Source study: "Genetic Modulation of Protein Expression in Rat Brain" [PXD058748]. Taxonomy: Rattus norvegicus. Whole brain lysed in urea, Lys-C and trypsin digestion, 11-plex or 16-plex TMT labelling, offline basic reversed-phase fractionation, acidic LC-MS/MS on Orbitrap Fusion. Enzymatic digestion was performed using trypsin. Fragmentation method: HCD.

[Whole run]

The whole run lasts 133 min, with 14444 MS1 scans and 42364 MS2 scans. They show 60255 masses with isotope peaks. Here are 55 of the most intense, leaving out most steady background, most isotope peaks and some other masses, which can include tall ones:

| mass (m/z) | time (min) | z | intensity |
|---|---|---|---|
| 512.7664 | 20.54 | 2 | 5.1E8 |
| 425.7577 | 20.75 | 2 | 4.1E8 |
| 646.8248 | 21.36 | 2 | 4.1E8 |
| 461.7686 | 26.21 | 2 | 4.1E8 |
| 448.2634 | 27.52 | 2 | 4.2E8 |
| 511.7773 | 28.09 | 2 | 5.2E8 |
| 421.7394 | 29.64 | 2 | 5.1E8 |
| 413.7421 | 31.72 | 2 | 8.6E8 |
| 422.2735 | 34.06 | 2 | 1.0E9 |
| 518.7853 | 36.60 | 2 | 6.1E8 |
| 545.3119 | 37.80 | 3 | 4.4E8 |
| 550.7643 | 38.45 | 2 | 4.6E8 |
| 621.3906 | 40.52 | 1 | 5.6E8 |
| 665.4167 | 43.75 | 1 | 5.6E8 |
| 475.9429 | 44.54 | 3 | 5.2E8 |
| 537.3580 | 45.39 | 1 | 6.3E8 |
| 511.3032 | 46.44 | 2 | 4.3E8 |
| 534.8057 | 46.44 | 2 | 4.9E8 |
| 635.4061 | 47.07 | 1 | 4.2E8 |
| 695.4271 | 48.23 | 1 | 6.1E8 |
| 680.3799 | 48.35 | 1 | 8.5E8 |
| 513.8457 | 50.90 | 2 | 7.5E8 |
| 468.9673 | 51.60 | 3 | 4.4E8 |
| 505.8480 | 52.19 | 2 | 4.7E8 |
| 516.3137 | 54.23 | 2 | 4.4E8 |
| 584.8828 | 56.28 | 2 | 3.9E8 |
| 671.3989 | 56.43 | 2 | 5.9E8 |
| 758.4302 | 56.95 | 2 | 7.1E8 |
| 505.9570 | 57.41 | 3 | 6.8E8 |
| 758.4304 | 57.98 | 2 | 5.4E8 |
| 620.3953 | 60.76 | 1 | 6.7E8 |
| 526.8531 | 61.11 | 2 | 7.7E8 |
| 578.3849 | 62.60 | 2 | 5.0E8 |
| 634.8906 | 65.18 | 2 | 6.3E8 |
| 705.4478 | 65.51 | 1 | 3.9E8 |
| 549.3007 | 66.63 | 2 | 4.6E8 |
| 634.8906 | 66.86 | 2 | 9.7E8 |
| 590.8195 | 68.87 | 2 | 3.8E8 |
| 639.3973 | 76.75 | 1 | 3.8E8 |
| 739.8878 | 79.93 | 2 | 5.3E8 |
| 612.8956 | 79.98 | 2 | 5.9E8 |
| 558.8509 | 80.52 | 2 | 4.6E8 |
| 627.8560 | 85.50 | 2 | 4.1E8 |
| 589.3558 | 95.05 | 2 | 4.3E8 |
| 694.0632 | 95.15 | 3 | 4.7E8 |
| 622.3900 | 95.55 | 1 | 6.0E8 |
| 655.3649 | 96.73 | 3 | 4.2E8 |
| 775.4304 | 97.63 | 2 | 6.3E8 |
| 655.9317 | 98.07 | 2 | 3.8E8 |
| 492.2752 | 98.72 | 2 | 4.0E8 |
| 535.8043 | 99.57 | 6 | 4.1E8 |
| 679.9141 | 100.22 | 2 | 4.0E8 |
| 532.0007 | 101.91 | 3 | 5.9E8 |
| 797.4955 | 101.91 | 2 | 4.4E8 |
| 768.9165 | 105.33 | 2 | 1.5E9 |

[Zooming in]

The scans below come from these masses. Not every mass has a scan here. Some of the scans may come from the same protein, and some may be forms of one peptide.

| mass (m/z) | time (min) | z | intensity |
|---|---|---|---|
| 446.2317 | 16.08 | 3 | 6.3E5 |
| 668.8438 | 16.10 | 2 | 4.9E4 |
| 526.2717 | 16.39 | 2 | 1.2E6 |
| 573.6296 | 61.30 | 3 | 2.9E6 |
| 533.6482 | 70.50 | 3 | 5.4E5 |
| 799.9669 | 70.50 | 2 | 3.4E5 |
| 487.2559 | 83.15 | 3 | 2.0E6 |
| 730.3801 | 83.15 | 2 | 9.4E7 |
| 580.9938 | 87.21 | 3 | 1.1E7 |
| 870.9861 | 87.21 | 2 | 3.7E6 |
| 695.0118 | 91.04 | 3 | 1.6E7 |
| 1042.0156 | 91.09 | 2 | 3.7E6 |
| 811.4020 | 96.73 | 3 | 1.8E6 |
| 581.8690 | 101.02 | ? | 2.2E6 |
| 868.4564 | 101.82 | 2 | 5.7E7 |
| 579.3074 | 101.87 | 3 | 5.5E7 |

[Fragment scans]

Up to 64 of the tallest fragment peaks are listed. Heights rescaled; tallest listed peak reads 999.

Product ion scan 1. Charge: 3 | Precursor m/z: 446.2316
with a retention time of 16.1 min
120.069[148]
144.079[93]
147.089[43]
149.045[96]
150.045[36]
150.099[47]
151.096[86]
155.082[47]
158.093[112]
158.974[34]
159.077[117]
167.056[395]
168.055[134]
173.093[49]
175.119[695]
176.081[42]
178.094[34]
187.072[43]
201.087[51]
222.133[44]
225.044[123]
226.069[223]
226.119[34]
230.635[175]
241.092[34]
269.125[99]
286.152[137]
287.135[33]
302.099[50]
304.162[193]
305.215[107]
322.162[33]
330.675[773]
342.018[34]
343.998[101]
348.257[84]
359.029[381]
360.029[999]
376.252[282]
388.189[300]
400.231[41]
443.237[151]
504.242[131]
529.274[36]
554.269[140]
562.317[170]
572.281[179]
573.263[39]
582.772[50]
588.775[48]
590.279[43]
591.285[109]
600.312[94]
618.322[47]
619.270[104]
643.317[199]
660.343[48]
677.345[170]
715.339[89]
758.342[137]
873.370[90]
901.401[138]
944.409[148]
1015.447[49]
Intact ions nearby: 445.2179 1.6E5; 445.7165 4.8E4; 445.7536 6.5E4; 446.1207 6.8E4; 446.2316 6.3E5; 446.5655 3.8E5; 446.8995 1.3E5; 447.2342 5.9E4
Interpretation: [TMTpro]-AADDAERER - secure, 99%
Protein: Casein kinase I isoform delta (Csnk1d, Q06486)
Peak annotations:
120.069[148] [?]
144.079[93] [?]
147.089[43] [?]
149.045[96] [?]
150.045[36] [?]
150.099[47] [?]
151.096[86] [?]
155.082[47] [?]
158.093[112] [y1-NH3]
158.974[34] [?]
159.077[117] [int(AD-CO)]
167.056[395] [?]
168.055[134] [?]
173.093[49] [int(AE-CO)]
175.119[695] [y1]
176.081[42] [?]
178.094[34] [?]
187.072[43] [int(AD)]
201.087[51] [int(AE)]
222.133[44] [?]
225.044[123] [?]
226.069[223] [?]
226.119[34] [?]
230.635[175] [y3++]
241.092[34] [?]
269.125[99] [?]
286.152[137] [y2-H2O]
287.135[33] [y2-NH3]
302.099[50] [int(ADD)]
304.162[193] [y2]
305.215[107] [whole tag]
322.162[33] [y5-NH3++]
330.675[773] [y5++]
342.018[34] [?]
343.998[101] [?]
348.257[84] [a1]
359.029[381] [?]
360.029[999] [?]
376.252[282] [b1]
388.189[300] [y6++]
400.231[41] [?]
443.237[151] [y3-NH3]
504.242[131] [?]
529.274[36] [?]
554.269[140] [?]
562.317[170] [b3]
572.281[179] [y4-NH3]
573.263[39] [?]
582.772[50] [?]
588.775[48] [?]
590.279[43] [?]
591.285[109] [?]
600.312[94] [?]
618.322[47] [?]
619.270[104] [?]
643.317[199] [y5-NH3]
660.343[48] [y5]
677.345[170] [b4]
715.339[89] [?]
758.342[137] [y6-NH3]
873.370[90] [y7-NH3]
901.401[138] [?]
944.409[148] [y8-NH3]
1015.447[49] [?]

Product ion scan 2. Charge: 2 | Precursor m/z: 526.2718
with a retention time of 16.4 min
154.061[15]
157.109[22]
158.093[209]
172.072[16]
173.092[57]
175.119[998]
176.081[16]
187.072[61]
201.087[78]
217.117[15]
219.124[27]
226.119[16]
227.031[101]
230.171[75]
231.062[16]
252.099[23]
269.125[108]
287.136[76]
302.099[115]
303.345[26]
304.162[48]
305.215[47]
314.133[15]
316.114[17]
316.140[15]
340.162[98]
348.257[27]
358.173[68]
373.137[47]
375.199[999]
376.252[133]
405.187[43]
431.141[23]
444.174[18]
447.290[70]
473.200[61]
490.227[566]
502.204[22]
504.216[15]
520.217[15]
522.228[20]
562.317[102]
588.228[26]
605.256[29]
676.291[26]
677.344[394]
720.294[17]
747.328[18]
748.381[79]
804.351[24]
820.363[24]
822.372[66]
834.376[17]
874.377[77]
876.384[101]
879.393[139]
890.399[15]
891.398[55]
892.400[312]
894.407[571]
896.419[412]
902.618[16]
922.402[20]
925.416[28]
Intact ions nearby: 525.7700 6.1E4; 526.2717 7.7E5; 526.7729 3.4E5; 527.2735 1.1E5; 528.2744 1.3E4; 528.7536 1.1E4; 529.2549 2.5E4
Compared with scan 1, the neutral mass is about 285.14 Da lighter. The peaks in common include that scan's b1, b3, b4, y1 and y2. Shifted by that mass: scan 1's y5 to 375.199 (y3 here).
Interpretation: [TMTpro]-AADDAER - secure, 99%
Protein: Casein kinase I isoform delta (Csnk1d, Q06486)
Peak annotations:
154.061[15] [?]
157.109[22] [y1-H2O]
158.093[209] [y1-NH3]
172.072[16] [?]
173.092[57] [int(AE-CO)]
175.119[998] [y1]
176.081[16] [?]
187.072[61] [int(AD)]
201.087[78] [int(AE)]
217.117[15] [?]
219.124[27] [?]
226.119[16] [?]
227.031[101] [?]
230.171[75] [?]
231.062[16] [int(DD)]
252.099[23] [?]
269.125[108] [?]
287.136[76] [y2-NH3]
302.099[115] [int(ADD)]
303.345[26] [?]
304.162[48] [y2]
305.215[47] [whole tag]
314.133[15] [?]
316.114[17] [int(DAE)]
316.140[15] [?]
340.162[98] [?]
348.257[27] [a1]
358.173[68] [y3-NH3]
373.137[47] [int(ADDA)]
375.199[999] [y3]
376.252[133] [b1]
405.187[43] [?]
431.141[23] [int(DDAE)]
444.174[18] [?]
447.290[70] [b2]
473.200[61] [y4-NH3]
490.227[566] [y4]
502.204[22] [?]
504.216[15] [?]
520.217[15] [?]
522.228[20] [?]
562.317[102] [b3]
588.228[26] [y5-NH3]
605.256[29] [y5]
676.291[26] [y6]
677.344[394] [b4]
720.294[17] [?]
747.328[18] [?]
748.381[79] [b5]
804.351[24] [?]
820.363[24] [?]
822.372[66] [?]
834.376[17] [?]
874.377[77] [?]
876.384[101] [?]
879.393[139] [?]
890.399[15] [?]
891.398[55] [?]
892.400[312] [?]
894.407[571] [?]
896.419[412] [?]
902.618[16] [?]
922.402[20] [?]
925.416[28] [?]

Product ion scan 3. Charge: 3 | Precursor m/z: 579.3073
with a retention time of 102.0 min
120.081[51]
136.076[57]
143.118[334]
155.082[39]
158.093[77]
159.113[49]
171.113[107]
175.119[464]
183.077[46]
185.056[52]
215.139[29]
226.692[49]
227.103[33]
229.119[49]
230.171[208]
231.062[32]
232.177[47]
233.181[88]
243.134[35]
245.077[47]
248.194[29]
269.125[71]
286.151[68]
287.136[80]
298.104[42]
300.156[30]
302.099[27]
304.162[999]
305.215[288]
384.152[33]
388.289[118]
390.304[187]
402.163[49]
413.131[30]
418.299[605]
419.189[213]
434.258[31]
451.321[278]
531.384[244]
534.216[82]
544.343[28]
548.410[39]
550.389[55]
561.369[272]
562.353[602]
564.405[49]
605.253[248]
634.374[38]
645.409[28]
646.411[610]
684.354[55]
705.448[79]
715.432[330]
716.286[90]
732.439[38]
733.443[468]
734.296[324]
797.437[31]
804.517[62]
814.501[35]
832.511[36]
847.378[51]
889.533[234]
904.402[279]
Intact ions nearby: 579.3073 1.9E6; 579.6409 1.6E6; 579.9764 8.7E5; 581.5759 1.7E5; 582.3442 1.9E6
Interpretation: [TMTpro]-ILDSVGIEADDER - secure, 99%
Protein: Large ribosomal subunit protein P2 (Rplp2, P02401)
Peak annotations:
120.081[51] [?]
136.076[57] [?]
143.118[334] [int(GI-CO)]
155.082[39] [?]
158.093[77] [y1-NH3]
159.113[49] [?]
171.113[107] [int(GI)]
175.119[464] [y1]
183.077[46] [?]
185.056[52] [?]
215.139[29] [int(IE-CO)]
226.692[49] [?]
227.103[33] [?]
229.119[49] [int(LD)]
230.171[208] [?]
231.062[32] [int(DD)]
232.177[47] [?]
233.181[88] [?]
243.134[35] [int(IE)]
245.077[47] [int(DE)]
248.194[29] [?]
269.125[71] [?]
286.151[68] [y2-H2O]
287.136[80] [y2-NH3]
298.104[42] [?]
300.156[30] [int(GIE)]
302.099[27] [int(ADD)]
304.162[999] [y2]
305.215[288] [whole tag]
384.152[33] [?]
388.289[118] [?]
390.304[187] [a1]
402.163[49] [y3-NH3]
413.131[30] [?]
418.299[605] [b1]
419.189[213] [y3]
434.258[31] [?]
451.321[278] [?]
531.384[244] [b2]
534.216[82] [y4]
544.343[28] [?]
548.410[39] [?]
550.389[55] [?]
561.369[272] [?]
562.353[602] [?]
564.405[49] [?]
605.253[248] [y5]
634.374[38] [?]
645.409[28] [?]
646.411[610] [b3]
684.354[55] [?]
705.448[79] [a4]
715.432[330] [b4-H2O]
716.286[90] [y6-H2O]
732.439[38] [?]
733.443[468] [b4]
734.296[324] [y6]
797.437[31] [?]
804.517[62] [a5]
814.501[35] [b5-H2O]
832.511[36] [b5]
847.378[51] [y7]
889.533[234] [b6]
904.402[279] [y8]

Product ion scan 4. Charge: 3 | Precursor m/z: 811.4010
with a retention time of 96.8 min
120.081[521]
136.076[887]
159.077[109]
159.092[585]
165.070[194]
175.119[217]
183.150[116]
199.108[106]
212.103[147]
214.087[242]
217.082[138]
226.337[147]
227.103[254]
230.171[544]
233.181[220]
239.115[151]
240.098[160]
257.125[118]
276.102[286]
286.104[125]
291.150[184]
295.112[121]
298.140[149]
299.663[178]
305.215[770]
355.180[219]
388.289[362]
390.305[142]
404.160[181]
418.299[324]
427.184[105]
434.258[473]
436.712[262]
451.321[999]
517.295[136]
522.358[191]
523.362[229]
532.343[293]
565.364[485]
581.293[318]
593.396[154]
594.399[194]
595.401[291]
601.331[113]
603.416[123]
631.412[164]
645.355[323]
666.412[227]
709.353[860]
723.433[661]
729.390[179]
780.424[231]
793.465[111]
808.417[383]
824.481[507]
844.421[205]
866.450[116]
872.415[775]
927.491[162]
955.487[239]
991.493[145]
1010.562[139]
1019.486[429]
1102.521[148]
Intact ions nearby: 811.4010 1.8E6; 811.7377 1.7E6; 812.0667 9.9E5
Interpretation: [TMTpro]-EM[Oxidation]QYFM[Oxidation]QQWTGTNK[TMTpro] - secure, 99%
Protein: Microtubule-associated protein 1B (Map1b, P15205)
Peak annotations:
120.081[521] [Imm-F]
136.076[887] [Imm-Y]
159.077[109] [int(TG)]
159.092[585] [Imm-W]
165.070[194] [?]
175.119[217] [?]
183.150[116] [?]
199.108[106] [?]
212.103[147] [?]
214.087[242] [?]
217.082[138] [?]
226.337[147] [?]
227.103[254] [?]
230.171[544] [?]
233.181[220] [?]
239.115[151] [?]
240.098[160] [?]
257.125[118] [int(QQ)]
276.102[286] [int(M[Oxidation]Q)]
286.104[125] [?]
291.150[184] [?]
295.112[121] [int(FM[Oxidation])]
298.140[149] [?]
299.663[178] [?]
305.215[770] [whole tag]
355.180[219] [?]
388.289[362] [?]
390.305[142] [?]
404.160[181] [int(M[Oxidation]QQ)]
418.299[324] [?]
427.184[105] [?]
434.258[473] [b1]
436.712[262] [?]
451.321[999] [y1]
517.295[136] [b2-CH4SO]
522.358[191] [?]
523.362[229] [?]
532.343[293] [?]
565.364[485] [y2]
581.293[318] [b2]
593.396[154] [?]
594.399[194] [?]
595.401[291] [?]
601.331[113] [?]
603.416[123] [?]
631.412[164] [?]
645.355[323] [b3-CH4SO]
666.412[227] [y3]
709.353[860] [b3]
723.433[661] [y4]
729.390[179] [?]
780.424[231] [?]
793.465[111] [?]
808.417[383] [b4-CH4SO]
824.481[507] [y5]
844.421[205] [a4]
866.450[116] [?]
872.415[775] [b4]
927.491[162] [?]
955.487[239] [b5-CH4SO]
991.493[145] [a5]
1010.562[139] [y6]
1019.486[429] [b5]
1102.521[148] [b6-CH4SO]

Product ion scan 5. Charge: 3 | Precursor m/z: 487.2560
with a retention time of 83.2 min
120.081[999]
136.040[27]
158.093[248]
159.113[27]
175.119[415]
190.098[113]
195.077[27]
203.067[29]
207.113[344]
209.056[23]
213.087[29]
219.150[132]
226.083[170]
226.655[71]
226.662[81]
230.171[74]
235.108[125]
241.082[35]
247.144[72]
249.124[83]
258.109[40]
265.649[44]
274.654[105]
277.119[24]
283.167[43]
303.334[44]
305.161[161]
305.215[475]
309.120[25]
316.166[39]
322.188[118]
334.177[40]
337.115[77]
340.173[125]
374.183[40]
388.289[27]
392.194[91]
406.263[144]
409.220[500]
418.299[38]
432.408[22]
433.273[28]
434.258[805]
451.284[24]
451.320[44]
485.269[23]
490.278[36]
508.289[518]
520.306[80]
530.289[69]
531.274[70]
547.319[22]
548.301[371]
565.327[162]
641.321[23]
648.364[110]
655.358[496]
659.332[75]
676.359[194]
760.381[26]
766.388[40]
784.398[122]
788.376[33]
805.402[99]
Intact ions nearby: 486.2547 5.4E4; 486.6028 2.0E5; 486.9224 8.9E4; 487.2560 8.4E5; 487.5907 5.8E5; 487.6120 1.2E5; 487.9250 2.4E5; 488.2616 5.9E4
Interpretation: [TMTpro]-ENQEFVSFR - secure, 99%
Protein: Glioblastoma amplified sequence (Nipsnap2, Q5RK08)
Peak annotations:
120.081[999] [Imm-F]
136.040[27] [?]
158.093[248] [y1-NH3]
159.113[27] [?]
175.119[415] [y1]
190.098[113] [?]
195.077[27] [?]
203.067[29] [?]
207.113[344] [int(SF-CO)]
209.056[23] [?]
213.087[29] [?]
219.150[132] [int(FV-CO)]
226.083[170] [?]
226.655[71] [?]
226.662[81] [?]
230.171[74] [?]
235.108[125] [int(SF)]
241.082[35] [?]
247.144[72] [int(FV)]
249.124[83] [int(EF-CO)]
258.109[40] [int(QE)]
265.649[44] [?]
274.654[105] [?]
277.119[24] [int(EF)]
283.167[43] [?]
303.334[44] [?]
305.161[161] [y2-NH3]
305.215[475] [whole tag]
309.120[25] [?]
316.166[39] [int(FVS-H2O)]
322.188[118] [y2]
334.177[40] [int(FVS)]
337.115[77] [?]
340.173[125] [?]
374.183[40] [?]
388.289[27] [?]
392.194[91] [y3-NH3]
406.263[144] [a1]
409.220[500] [y3]
418.299[38] [?]
432.408[22] [?]
433.273[28] [?]
434.258[805] [b1]
451.284[24] [?]
451.320[44] [?]
485.269[23] [?]
490.278[36] [y4-H2O]
508.289[518] [y4]
520.306[80] [a2]
530.289[69] [b2-H2O]
531.274[70] [b2-NH3]
547.319[22] [?]
548.301[371] [b2]
565.327[162] [?]
641.321[23] [?]
648.364[110] [a3]
655.358[496] [y5]
659.332[75] [b3-NH3]
676.359[194] [b3]
760.381[26] [?]
766.388[40] [y6-H2O]
784.398[122] [y6]
788.376[33] [b4-NH3]
805.402[99] [b4]

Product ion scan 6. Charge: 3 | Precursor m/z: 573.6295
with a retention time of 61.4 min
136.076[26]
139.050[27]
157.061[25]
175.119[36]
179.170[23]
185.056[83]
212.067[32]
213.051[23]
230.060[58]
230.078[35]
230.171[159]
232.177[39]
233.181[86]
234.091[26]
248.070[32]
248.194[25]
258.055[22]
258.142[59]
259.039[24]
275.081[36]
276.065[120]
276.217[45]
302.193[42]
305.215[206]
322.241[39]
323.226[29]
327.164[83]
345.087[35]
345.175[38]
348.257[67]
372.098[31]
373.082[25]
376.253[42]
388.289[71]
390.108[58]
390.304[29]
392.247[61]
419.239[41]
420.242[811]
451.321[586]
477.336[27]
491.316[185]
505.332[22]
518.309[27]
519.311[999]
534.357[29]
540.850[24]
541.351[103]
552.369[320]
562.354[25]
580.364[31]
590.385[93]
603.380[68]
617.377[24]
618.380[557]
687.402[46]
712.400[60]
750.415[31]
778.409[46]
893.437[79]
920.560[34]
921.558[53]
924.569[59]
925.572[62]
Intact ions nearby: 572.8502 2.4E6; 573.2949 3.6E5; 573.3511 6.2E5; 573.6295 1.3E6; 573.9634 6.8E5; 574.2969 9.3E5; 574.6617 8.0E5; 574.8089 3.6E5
Interpretation: [TMTpro]-DVVC[Carbamidomethyl]DNC[Carbamidomethyl]TK[TMTpro] - secure, 99%
Protein: Ubiquitin carboxyl-terminal hydrolase 30 (Usp30, D3ZPG5)
Peak annotations:
136.076[26] [?]
139.050[27] [?]
157.061[25] [?]
175.119[36] [?]
179.170[23] [?]
185.056[83] [?]
212.067[32] [?]
213.051[23] [?]
230.060[58] [?]
230.078[35] [int(DN)]
230.171[159] [?]
232.177[39] [?]
233.181[86] [?]
234.091[26] [?]
248.070[32] [int(C[Carbamidomethyl]D-CO)]
248.194[25] [?]
258.055[22] [?]
258.142[59] [?]
259.039[24] [?]
275.081[36] [int(NC[Carbamidomethyl])]
276.065[120] [int(C[Carbamidomethyl]D)]
276.217[45] [?]
302.193[42] [?]
305.215[206] [whole tag]
322.241[39] [?]
323.226[29] [?]
327.164[83] [?]
345.087[35] [?]
345.175[38] [?]
348.257[67] [?]
372.098[31] [?]
373.082[25] [?]
376.253[42] [?]
388.289[71] [?]
390.108[58] [int(C[Carbamidomethyl]DN)]
390.304[29] [?]
392.247[61] [a1]
419.239[41] [?]
420.242[811] [b1]
451.321[586] [y1]
477.336[27] [?]
491.316[185] [a2]
505.332[22] [?]
518.309[27] [?]
519.311[999] [b2]
534.357[29] [y2-H2O]
540.850[24] [?]
541.351[103] [?]
552.369[320] [y2]
562.354[25] [?]
580.364[31] [?]
590.385[93] [a3]
603.380[68] [?]
617.377[24] [?]
618.380[557] [b3]
687.402[46] [?]
712.400[60] [y3]
750.415[31] [a4]
778.409[46] [b4]
893.437[79] [b5]
920.560[34] [?]
921.558[53] [?]
924.569[59] [?]
925.572[62] [?]

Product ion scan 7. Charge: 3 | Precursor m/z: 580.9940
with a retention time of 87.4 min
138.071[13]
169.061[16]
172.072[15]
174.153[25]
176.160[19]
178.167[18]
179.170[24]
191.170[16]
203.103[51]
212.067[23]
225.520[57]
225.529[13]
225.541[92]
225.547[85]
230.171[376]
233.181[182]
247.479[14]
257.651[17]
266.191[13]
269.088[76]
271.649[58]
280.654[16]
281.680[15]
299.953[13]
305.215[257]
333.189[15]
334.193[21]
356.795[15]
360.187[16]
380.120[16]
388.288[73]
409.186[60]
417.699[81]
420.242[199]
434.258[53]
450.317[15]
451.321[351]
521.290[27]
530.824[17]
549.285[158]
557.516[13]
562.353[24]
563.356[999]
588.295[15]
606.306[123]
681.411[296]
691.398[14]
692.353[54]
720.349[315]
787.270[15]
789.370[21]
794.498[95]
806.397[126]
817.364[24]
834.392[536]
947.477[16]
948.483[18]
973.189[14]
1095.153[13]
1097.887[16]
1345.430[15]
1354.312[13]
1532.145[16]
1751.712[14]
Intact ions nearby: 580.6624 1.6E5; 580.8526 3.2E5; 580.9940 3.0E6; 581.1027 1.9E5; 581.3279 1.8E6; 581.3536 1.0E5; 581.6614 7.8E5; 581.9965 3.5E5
Interpretation: [TMTpro]-DEGNNLLTEK[TMTpro] - secure, 99%
Protein: SPARC (Sparc, P16975)
Peak annotations:
138.071[13] [?]
169.061[16] [?]
172.072[15] [int(GN)]
174.153[25] [?]
176.160[19] [?]
178.167[18] [?]
179.170[24] [?]
191.170[16] [?]
203.103[51] [?]
212.067[23] [?]
225.520[57] [?]
225.529[13] [?]
225.541[92] [?]
225.547[85] [?]
230.171[376] [?]
233.181[182] [?]
247.479[14] [?]
257.651[17] [?]
266.191[13] [?]
269.088[76] [?]
271.649[58] [?]
280.654[16] [?]
281.680[15] [y2-H2O++]
299.953[13] [?]
305.215[257] [whole tag]
333.189[15] [?]
334.193[21] [?]
356.795[15] [?]
360.187[16] [?]
380.120[16] [?]
388.288[73] [?]
409.186[60] [?]
417.699[81] [?]
420.242[199] [b1]
434.258[53] [?]
450.317[15] [?]
451.321[351] [y1]
521.290[27] [a2]
530.824[17] [?]
549.285[158] [b2]
557.516[13] [?]
562.353[24] [y2-H2O]
563.356[999] [?]
588.295[15] [b3-H2O]
606.306[123] [b3]
681.411[296] [y3]
691.398[14] [?]
692.353[54] [a4]
720.349[315] [b4]
787.270[15] [?]
789.370[21] [?]
794.498[95] [y4]
806.397[126] [a5]
817.364[24] [b5-NH3]
834.392[536] [b5]
947.477[16] [b6]
948.483[18] [b6 13C]
973.189[14] [?]
1095.153[13] [?]
1097.887[16] [?]
1345.430[15] [?]
1354.312[13] [?]
1532.145[16] [?]
1751.712[14] [?]

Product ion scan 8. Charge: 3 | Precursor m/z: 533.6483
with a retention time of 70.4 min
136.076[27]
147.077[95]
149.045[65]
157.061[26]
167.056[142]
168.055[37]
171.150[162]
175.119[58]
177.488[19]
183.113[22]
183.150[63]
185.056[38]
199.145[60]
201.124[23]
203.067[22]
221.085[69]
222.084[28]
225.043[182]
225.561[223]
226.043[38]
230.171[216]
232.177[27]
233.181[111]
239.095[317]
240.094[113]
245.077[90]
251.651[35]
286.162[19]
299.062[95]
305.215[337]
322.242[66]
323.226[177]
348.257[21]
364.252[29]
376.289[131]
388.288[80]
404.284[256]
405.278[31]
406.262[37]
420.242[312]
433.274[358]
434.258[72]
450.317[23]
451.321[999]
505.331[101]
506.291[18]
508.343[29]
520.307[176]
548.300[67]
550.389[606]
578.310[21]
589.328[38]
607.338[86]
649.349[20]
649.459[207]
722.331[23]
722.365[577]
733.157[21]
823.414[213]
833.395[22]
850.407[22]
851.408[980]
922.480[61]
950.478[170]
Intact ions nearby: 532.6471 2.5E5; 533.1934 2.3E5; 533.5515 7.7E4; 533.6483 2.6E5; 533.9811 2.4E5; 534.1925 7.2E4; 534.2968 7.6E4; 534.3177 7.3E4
Interpretation: [TMTpro]-QSSDEVVVK[TMTpro] - secure, 99%
Protein: Ubiquitin carboxyl-terminal hydrolase 19 (Usp19, M0RDN9)
Peak annotations:
136.076[27] [?]
147.077[95] [?]
149.045[65] [?]
157.061[26] [?]
167.056[142] [?]
168.055[37] [?]
171.150[162] [int(VV-CO)]
175.119[58] [?]
177.488[19] [?]
183.113[22] [?]
183.150[63] [?]
185.056[38] [int(SD-H2O)]
199.145[60] [int(VV)]
201.124[23] [?]
203.067[22] [int(SD)]
221.085[69] [?]
222.084[28] [?]
225.043[182] [?]
225.561[223] [?]
226.043[38] [?]
230.171[216] [?]
232.177[27] [?]
233.181[111] [?]
239.095[317] [?]
240.094[113] [?]
245.077[90] [int(DE)]
251.651[35] [?]
286.162[19] [?]
299.062[95] [?]
305.215[337] [whole tag]
322.242[66] [?]
323.226[177] [?]
348.257[21] [?]
364.252[29] [?]
376.289[131] [?]
388.288[80] [?]
404.284[256] [?]
405.278[31] [a1]
406.262[37] [?]
420.242[312] [?]
433.274[358] [b1]
434.258[72] [?]
450.317[23] [?]
451.321[999] [y1]
505.331[101] [?]
506.291[18] [?]
508.343[29] [?]
520.307[176] [b2]
548.300[67] [?]
550.389[606] [y2]
578.310[21] [?]
589.328[38] [b3-H2O]
607.338[86] [b3]
649.349[20] [?]
649.459[207] [y3]
722.331[23] [?]
722.365[577] [b4]
733.157[21] [?]
823.414[213] [a5]
833.395[22] [b5-H2O]
850.407[22] [?]
851.408[980] [b5]
922.480[61] [a6]
950.478[170] [b6]

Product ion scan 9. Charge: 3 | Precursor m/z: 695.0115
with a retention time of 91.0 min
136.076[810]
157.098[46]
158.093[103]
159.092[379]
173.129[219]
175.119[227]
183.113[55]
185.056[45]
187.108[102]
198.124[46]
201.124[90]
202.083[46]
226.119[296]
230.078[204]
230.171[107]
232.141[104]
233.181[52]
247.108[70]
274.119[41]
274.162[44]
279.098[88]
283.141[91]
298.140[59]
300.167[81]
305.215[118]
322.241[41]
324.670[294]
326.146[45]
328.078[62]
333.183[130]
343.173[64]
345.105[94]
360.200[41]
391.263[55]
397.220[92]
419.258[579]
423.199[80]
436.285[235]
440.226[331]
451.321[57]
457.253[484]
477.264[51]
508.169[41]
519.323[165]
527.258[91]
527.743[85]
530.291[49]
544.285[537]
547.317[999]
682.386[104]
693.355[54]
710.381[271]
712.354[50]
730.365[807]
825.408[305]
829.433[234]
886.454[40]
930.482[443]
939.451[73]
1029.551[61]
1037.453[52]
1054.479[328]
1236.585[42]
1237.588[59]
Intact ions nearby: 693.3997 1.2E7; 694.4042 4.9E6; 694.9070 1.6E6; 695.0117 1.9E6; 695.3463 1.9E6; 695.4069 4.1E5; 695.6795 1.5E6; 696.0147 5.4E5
Interpretation: [TMTpro]-NQYDNDVTVWSPQGR - secure, 99%
Protein: Proteasome subunit alpha type-1 (Psma1, P18420)
Peak annotations:
136.076[810] [Imm-Y]
157.098[46] [?]
158.093[103] [y1-NH3]
159.092[379] [Imm-W]
173.129[219] [int(VT-CO)]
175.119[227] [y1]
183.113[55] [int(VT-H2O)]
185.056[45] [?]
187.108[102] [?]
198.124[46] [int(PQ-CO)]
201.124[90] [int(VT)]
202.083[46] [int(DN-CO)]
226.119[296] [int(PQ)]
230.078[204] [int(DN)]
230.171[107] [?]
232.141[104] [y2]
233.181[52] [?]
247.108[70] [?]
274.119[41] [int(WS)]
274.162[44] [?]
279.098[88] [int(YD)]
283.141[91] [int(PQG)]
298.140[59] [?]
300.167[81] [?]
305.215[118] [whole tag]
322.241[41] [?]
324.670[294] [?]
326.146[45] [?]
328.078[62] [?]
333.183[130] [?]
343.173[64] [y3-NH3]
345.105[94] [int(DND)]
360.200[41] [y3]
391.263[55] [a1]
397.220[92] [?]
419.258[579] [b1]
423.199[80] [?]
436.285[235] [?]
440.226[331] [y4-NH3]
451.321[57] [?]
457.253[484] [y4]
477.264[51] [?]
508.169[41] [int(YDND)]
519.323[165] [a2]
527.258[91] [y5-NH3]
527.743[85] [?]
530.291[49] [b2-NH3]
544.285[537] [y5]
547.317[999] [b2]
682.386[104] [a3]
693.355[54] [b3-NH3]
710.381[271] [b3]
712.354[50] [y6-H2O]
730.365[807] [y6]
825.408[305] [b4]
829.433[234] [y7]
886.454[40] [?]
930.482[443] [y8]
939.451[73] [b5]
1029.551[61] [y9]
1037.453[52] [b6-NH3]
1054.479[328] [b6]
1236.585[42] [b8-H2O]
1237.588[59] [b8-H2O 13C]

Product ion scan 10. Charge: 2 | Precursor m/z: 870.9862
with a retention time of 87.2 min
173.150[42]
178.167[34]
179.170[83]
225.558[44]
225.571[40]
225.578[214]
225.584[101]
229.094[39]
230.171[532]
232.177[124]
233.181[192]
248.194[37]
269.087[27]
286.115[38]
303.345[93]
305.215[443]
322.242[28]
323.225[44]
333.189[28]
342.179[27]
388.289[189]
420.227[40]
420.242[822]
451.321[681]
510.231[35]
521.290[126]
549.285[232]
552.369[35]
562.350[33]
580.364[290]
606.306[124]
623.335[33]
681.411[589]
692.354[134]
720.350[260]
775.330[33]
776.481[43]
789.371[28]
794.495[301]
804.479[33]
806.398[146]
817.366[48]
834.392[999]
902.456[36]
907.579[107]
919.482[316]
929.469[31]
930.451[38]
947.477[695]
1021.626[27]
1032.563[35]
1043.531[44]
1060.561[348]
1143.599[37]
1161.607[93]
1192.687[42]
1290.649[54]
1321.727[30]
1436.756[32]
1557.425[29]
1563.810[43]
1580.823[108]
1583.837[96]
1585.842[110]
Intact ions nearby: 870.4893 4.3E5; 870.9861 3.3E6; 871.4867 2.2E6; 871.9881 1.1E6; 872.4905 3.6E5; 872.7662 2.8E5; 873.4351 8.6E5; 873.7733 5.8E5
The same neutral mass as scan 7, in a different charge state and at about the same time. The peaks in common include scan 7's b2, b3, b4, b5, b6, y1, y3 and y4.
Interpretation: [TMTpro]-DEGNNLLTEK[TMTpro] - secure, 99%
Protein: SPARC (Sparc, P16975)
Peak annotations:
173.150[42] [?]
178.167[34] [?]
179.170[83] [?]
225.558[44] [?]
225.571[40] [?]
225.578[214] [?]
225.584[101] [?]
229.094[39] [int(NN)]
230.171[532] [?]
232.177[124] [?]
233.181[192] [?]
248.194[37] [?]
269.087[27] [?]
286.115[38] [int(GNN)]
303.345[93] [?]
305.215[443] [whole tag]
322.242[28] [?]
323.225[44] [?]
333.189[28] [?]
342.179[27] [int(NNL)]
388.289[189] [?]
420.227[40] [?]
420.242[822] [b1]
451.321[681] [y1]
510.231[35] [?]
521.290[126] [a2]
549.285[232] [b2]
552.369[35] [?]
562.350[33] [y2-H2O]
580.364[290] [y2]
606.306[124] [b3]
623.335[33] [?]
681.411[589] [y3]
692.354[134] [a4]
720.350[260] [b4]
775.330[33] [?]
776.481[43] [y4-H2O]
789.371[28] [?]
794.495[301] [y4]
804.479[33] [?]
806.398[146] [a5]
817.366[48] [b5-NH3]
834.392[999] [b5]
902.456[36] [?]
907.579[107] [y5]
919.482[316] [a6]
929.469[31] [b6-H2O]
930.451[38] [b6-NH3]
947.477[695] [b6]
1021.626[27] [y6]
1032.563[35] [a7]
1043.531[44] [b7-NH3]
1060.561[348] [b7]
1143.599[37] [b8-H2O]
1161.607[93] [b8]
1192.687[42] [y8]
1290.649[54] [b9]
1321.727[30] [y9]
1436.756[32] [?]
1557.425[29] [?]
1563.810[43] [?]
1580.823[108] [?]
1583.837[96] [?]
1585.842[110] [?]

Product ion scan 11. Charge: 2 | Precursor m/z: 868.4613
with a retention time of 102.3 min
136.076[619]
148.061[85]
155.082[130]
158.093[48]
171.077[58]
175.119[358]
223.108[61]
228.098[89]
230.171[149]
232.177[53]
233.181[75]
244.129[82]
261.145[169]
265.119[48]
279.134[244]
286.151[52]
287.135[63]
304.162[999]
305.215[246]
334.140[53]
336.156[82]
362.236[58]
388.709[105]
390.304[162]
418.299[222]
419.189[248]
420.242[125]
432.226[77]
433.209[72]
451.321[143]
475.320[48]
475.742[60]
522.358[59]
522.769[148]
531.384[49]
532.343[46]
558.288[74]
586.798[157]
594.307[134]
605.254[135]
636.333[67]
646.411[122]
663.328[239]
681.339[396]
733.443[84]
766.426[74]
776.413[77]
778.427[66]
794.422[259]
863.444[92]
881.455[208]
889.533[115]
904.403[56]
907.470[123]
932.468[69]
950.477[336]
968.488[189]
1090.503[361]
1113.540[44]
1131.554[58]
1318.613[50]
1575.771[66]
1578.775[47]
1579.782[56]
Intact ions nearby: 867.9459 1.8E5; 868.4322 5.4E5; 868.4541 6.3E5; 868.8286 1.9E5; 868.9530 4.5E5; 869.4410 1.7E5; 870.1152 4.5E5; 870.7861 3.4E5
Same neutral mass as scan 3, in a different charge state and at about the same time. Recurring here: that scan's b3, b4, b6, y1, y2, y3, y5 and y8.
Interpretation: [TMTpro]-ILDSVGIEADDER - secure, 99%
Protein: Large ribosomal subunit protein P2 (Rplp2, P02401)
Peak annotations:
136.076[619] [?]
148.061[85] [?]
155.082[130] [?]
158.093[48] [y1-NH3]
171.077[58] [?]
175.119[358] [y1]
223.108[61] [?]
228.098[89] [?]
230.171[149] [?]
232.177[53] [?]
233.181[75] [?]
244.129[82] [int(SVG)]
261.145[169] [?]
265.119[48] [?]
279.134[244] [?]
286.151[52] [y2-H2O]
287.135[63] [y2-NH3]
304.162[999] [y2]
305.215[246] [whole tag]
334.140[53] [?]
336.156[82] [?]
362.236[58] [?]
388.709[105] [?]
390.304[162] [a1]
418.299[222] [b1]
419.189[248] [y3]
420.242[125] [?]
432.226[77] [?]
433.209[72] [?]
451.321[143] [?]
475.320[48] [?]
475.742[60] [?]
522.358[59] [?]
522.769[148] [?]
531.384[49] [b2]
532.343[46] [?]
558.288[74] [?]
586.798[157] [?]
594.307[134] [?]
605.254[135] [y5]
636.333[67] [?]
646.411[122] [b3]
663.328[239] [?]
681.339[396] [?]
733.443[84] [b4]
766.426[74] [?]
776.413[77] [?]
778.427[66] [?]
794.422[259] [?]
863.444[92] [?]
881.455[208] [?]
889.533[115] [b6]
904.403[56] [y8]
907.470[123] [?]
932.468[69] [?]
950.477[336] [?]
968.488[189] [?]
1090.503[361] [y10]
1113.540[44] [?]
1131.554[58] [?]
1318.613[50] [y12]
1575.771[66] [?]
1578.775[47] [?]
1579.782[56] [?]

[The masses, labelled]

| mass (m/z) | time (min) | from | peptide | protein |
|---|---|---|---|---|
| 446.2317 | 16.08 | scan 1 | [TMTpro]-AADDAERER | Csnk1d |
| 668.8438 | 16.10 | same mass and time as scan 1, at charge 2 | [TMTpro]-AADDAERER | Csnk1d |
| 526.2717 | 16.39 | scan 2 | [TMTpro]-AADDAER | Csnk1d |
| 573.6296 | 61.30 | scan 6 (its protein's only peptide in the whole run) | [TMTpro]-DVVC[Carbamidomethyl]DNC[Carbamidomethyl]TK[TMTpro] | Usp30 (rests on one peptide) |
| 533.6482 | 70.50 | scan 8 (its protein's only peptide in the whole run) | [TMTpro]-QSSDEVVVK[TMTpro] | Usp19 (rests on one peptide) |
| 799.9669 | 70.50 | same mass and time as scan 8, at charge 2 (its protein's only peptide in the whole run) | [TMTpro]-QSSDEVVVK[TMTpro] | Usp19 (rests on one peptide) |
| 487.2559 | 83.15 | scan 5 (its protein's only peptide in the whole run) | [TMTpro]-ENQEFVSFR | Nipsnap2 (rests on one peptide) |
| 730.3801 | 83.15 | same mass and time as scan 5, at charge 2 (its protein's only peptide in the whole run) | [TMTpro]-ENQEFVSFR | Nipsnap2 (rests on one peptide) |
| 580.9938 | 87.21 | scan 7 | [TMTpro]-DEGNNLLTEK[TMTpro] | Sparc |
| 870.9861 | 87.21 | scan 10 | [TMTpro]-DEGNNLLTEK[TMTpro] | Sparc |
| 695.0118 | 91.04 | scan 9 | [TMTpro]-NQYDNDVTVWSPQGR | Psma1 |
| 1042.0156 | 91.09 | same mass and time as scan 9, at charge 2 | [TMTpro]-NQYDNDVTVWSPQGR | Psma1 |
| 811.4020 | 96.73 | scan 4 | [TMTpro]-EM[Oxidation]QYFM[Oxidation]QQWTGTNK[TMTpro] | Map1b |
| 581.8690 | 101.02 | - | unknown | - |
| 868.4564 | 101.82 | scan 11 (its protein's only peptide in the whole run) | [TMTpro]-ILDSVGIEADDER | Rplp2 (rests on one peptide) |
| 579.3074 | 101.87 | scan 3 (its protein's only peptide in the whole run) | [TMTpro]-ILDSVGIEADDER | Rplp2 (rests on one peptide) |

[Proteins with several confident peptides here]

- Scans 1 and 2: 2 peptides of Casein kinase I isoform delta (Csnk1d, Q06486). These scans cover residues 300-308 of its 415 residues.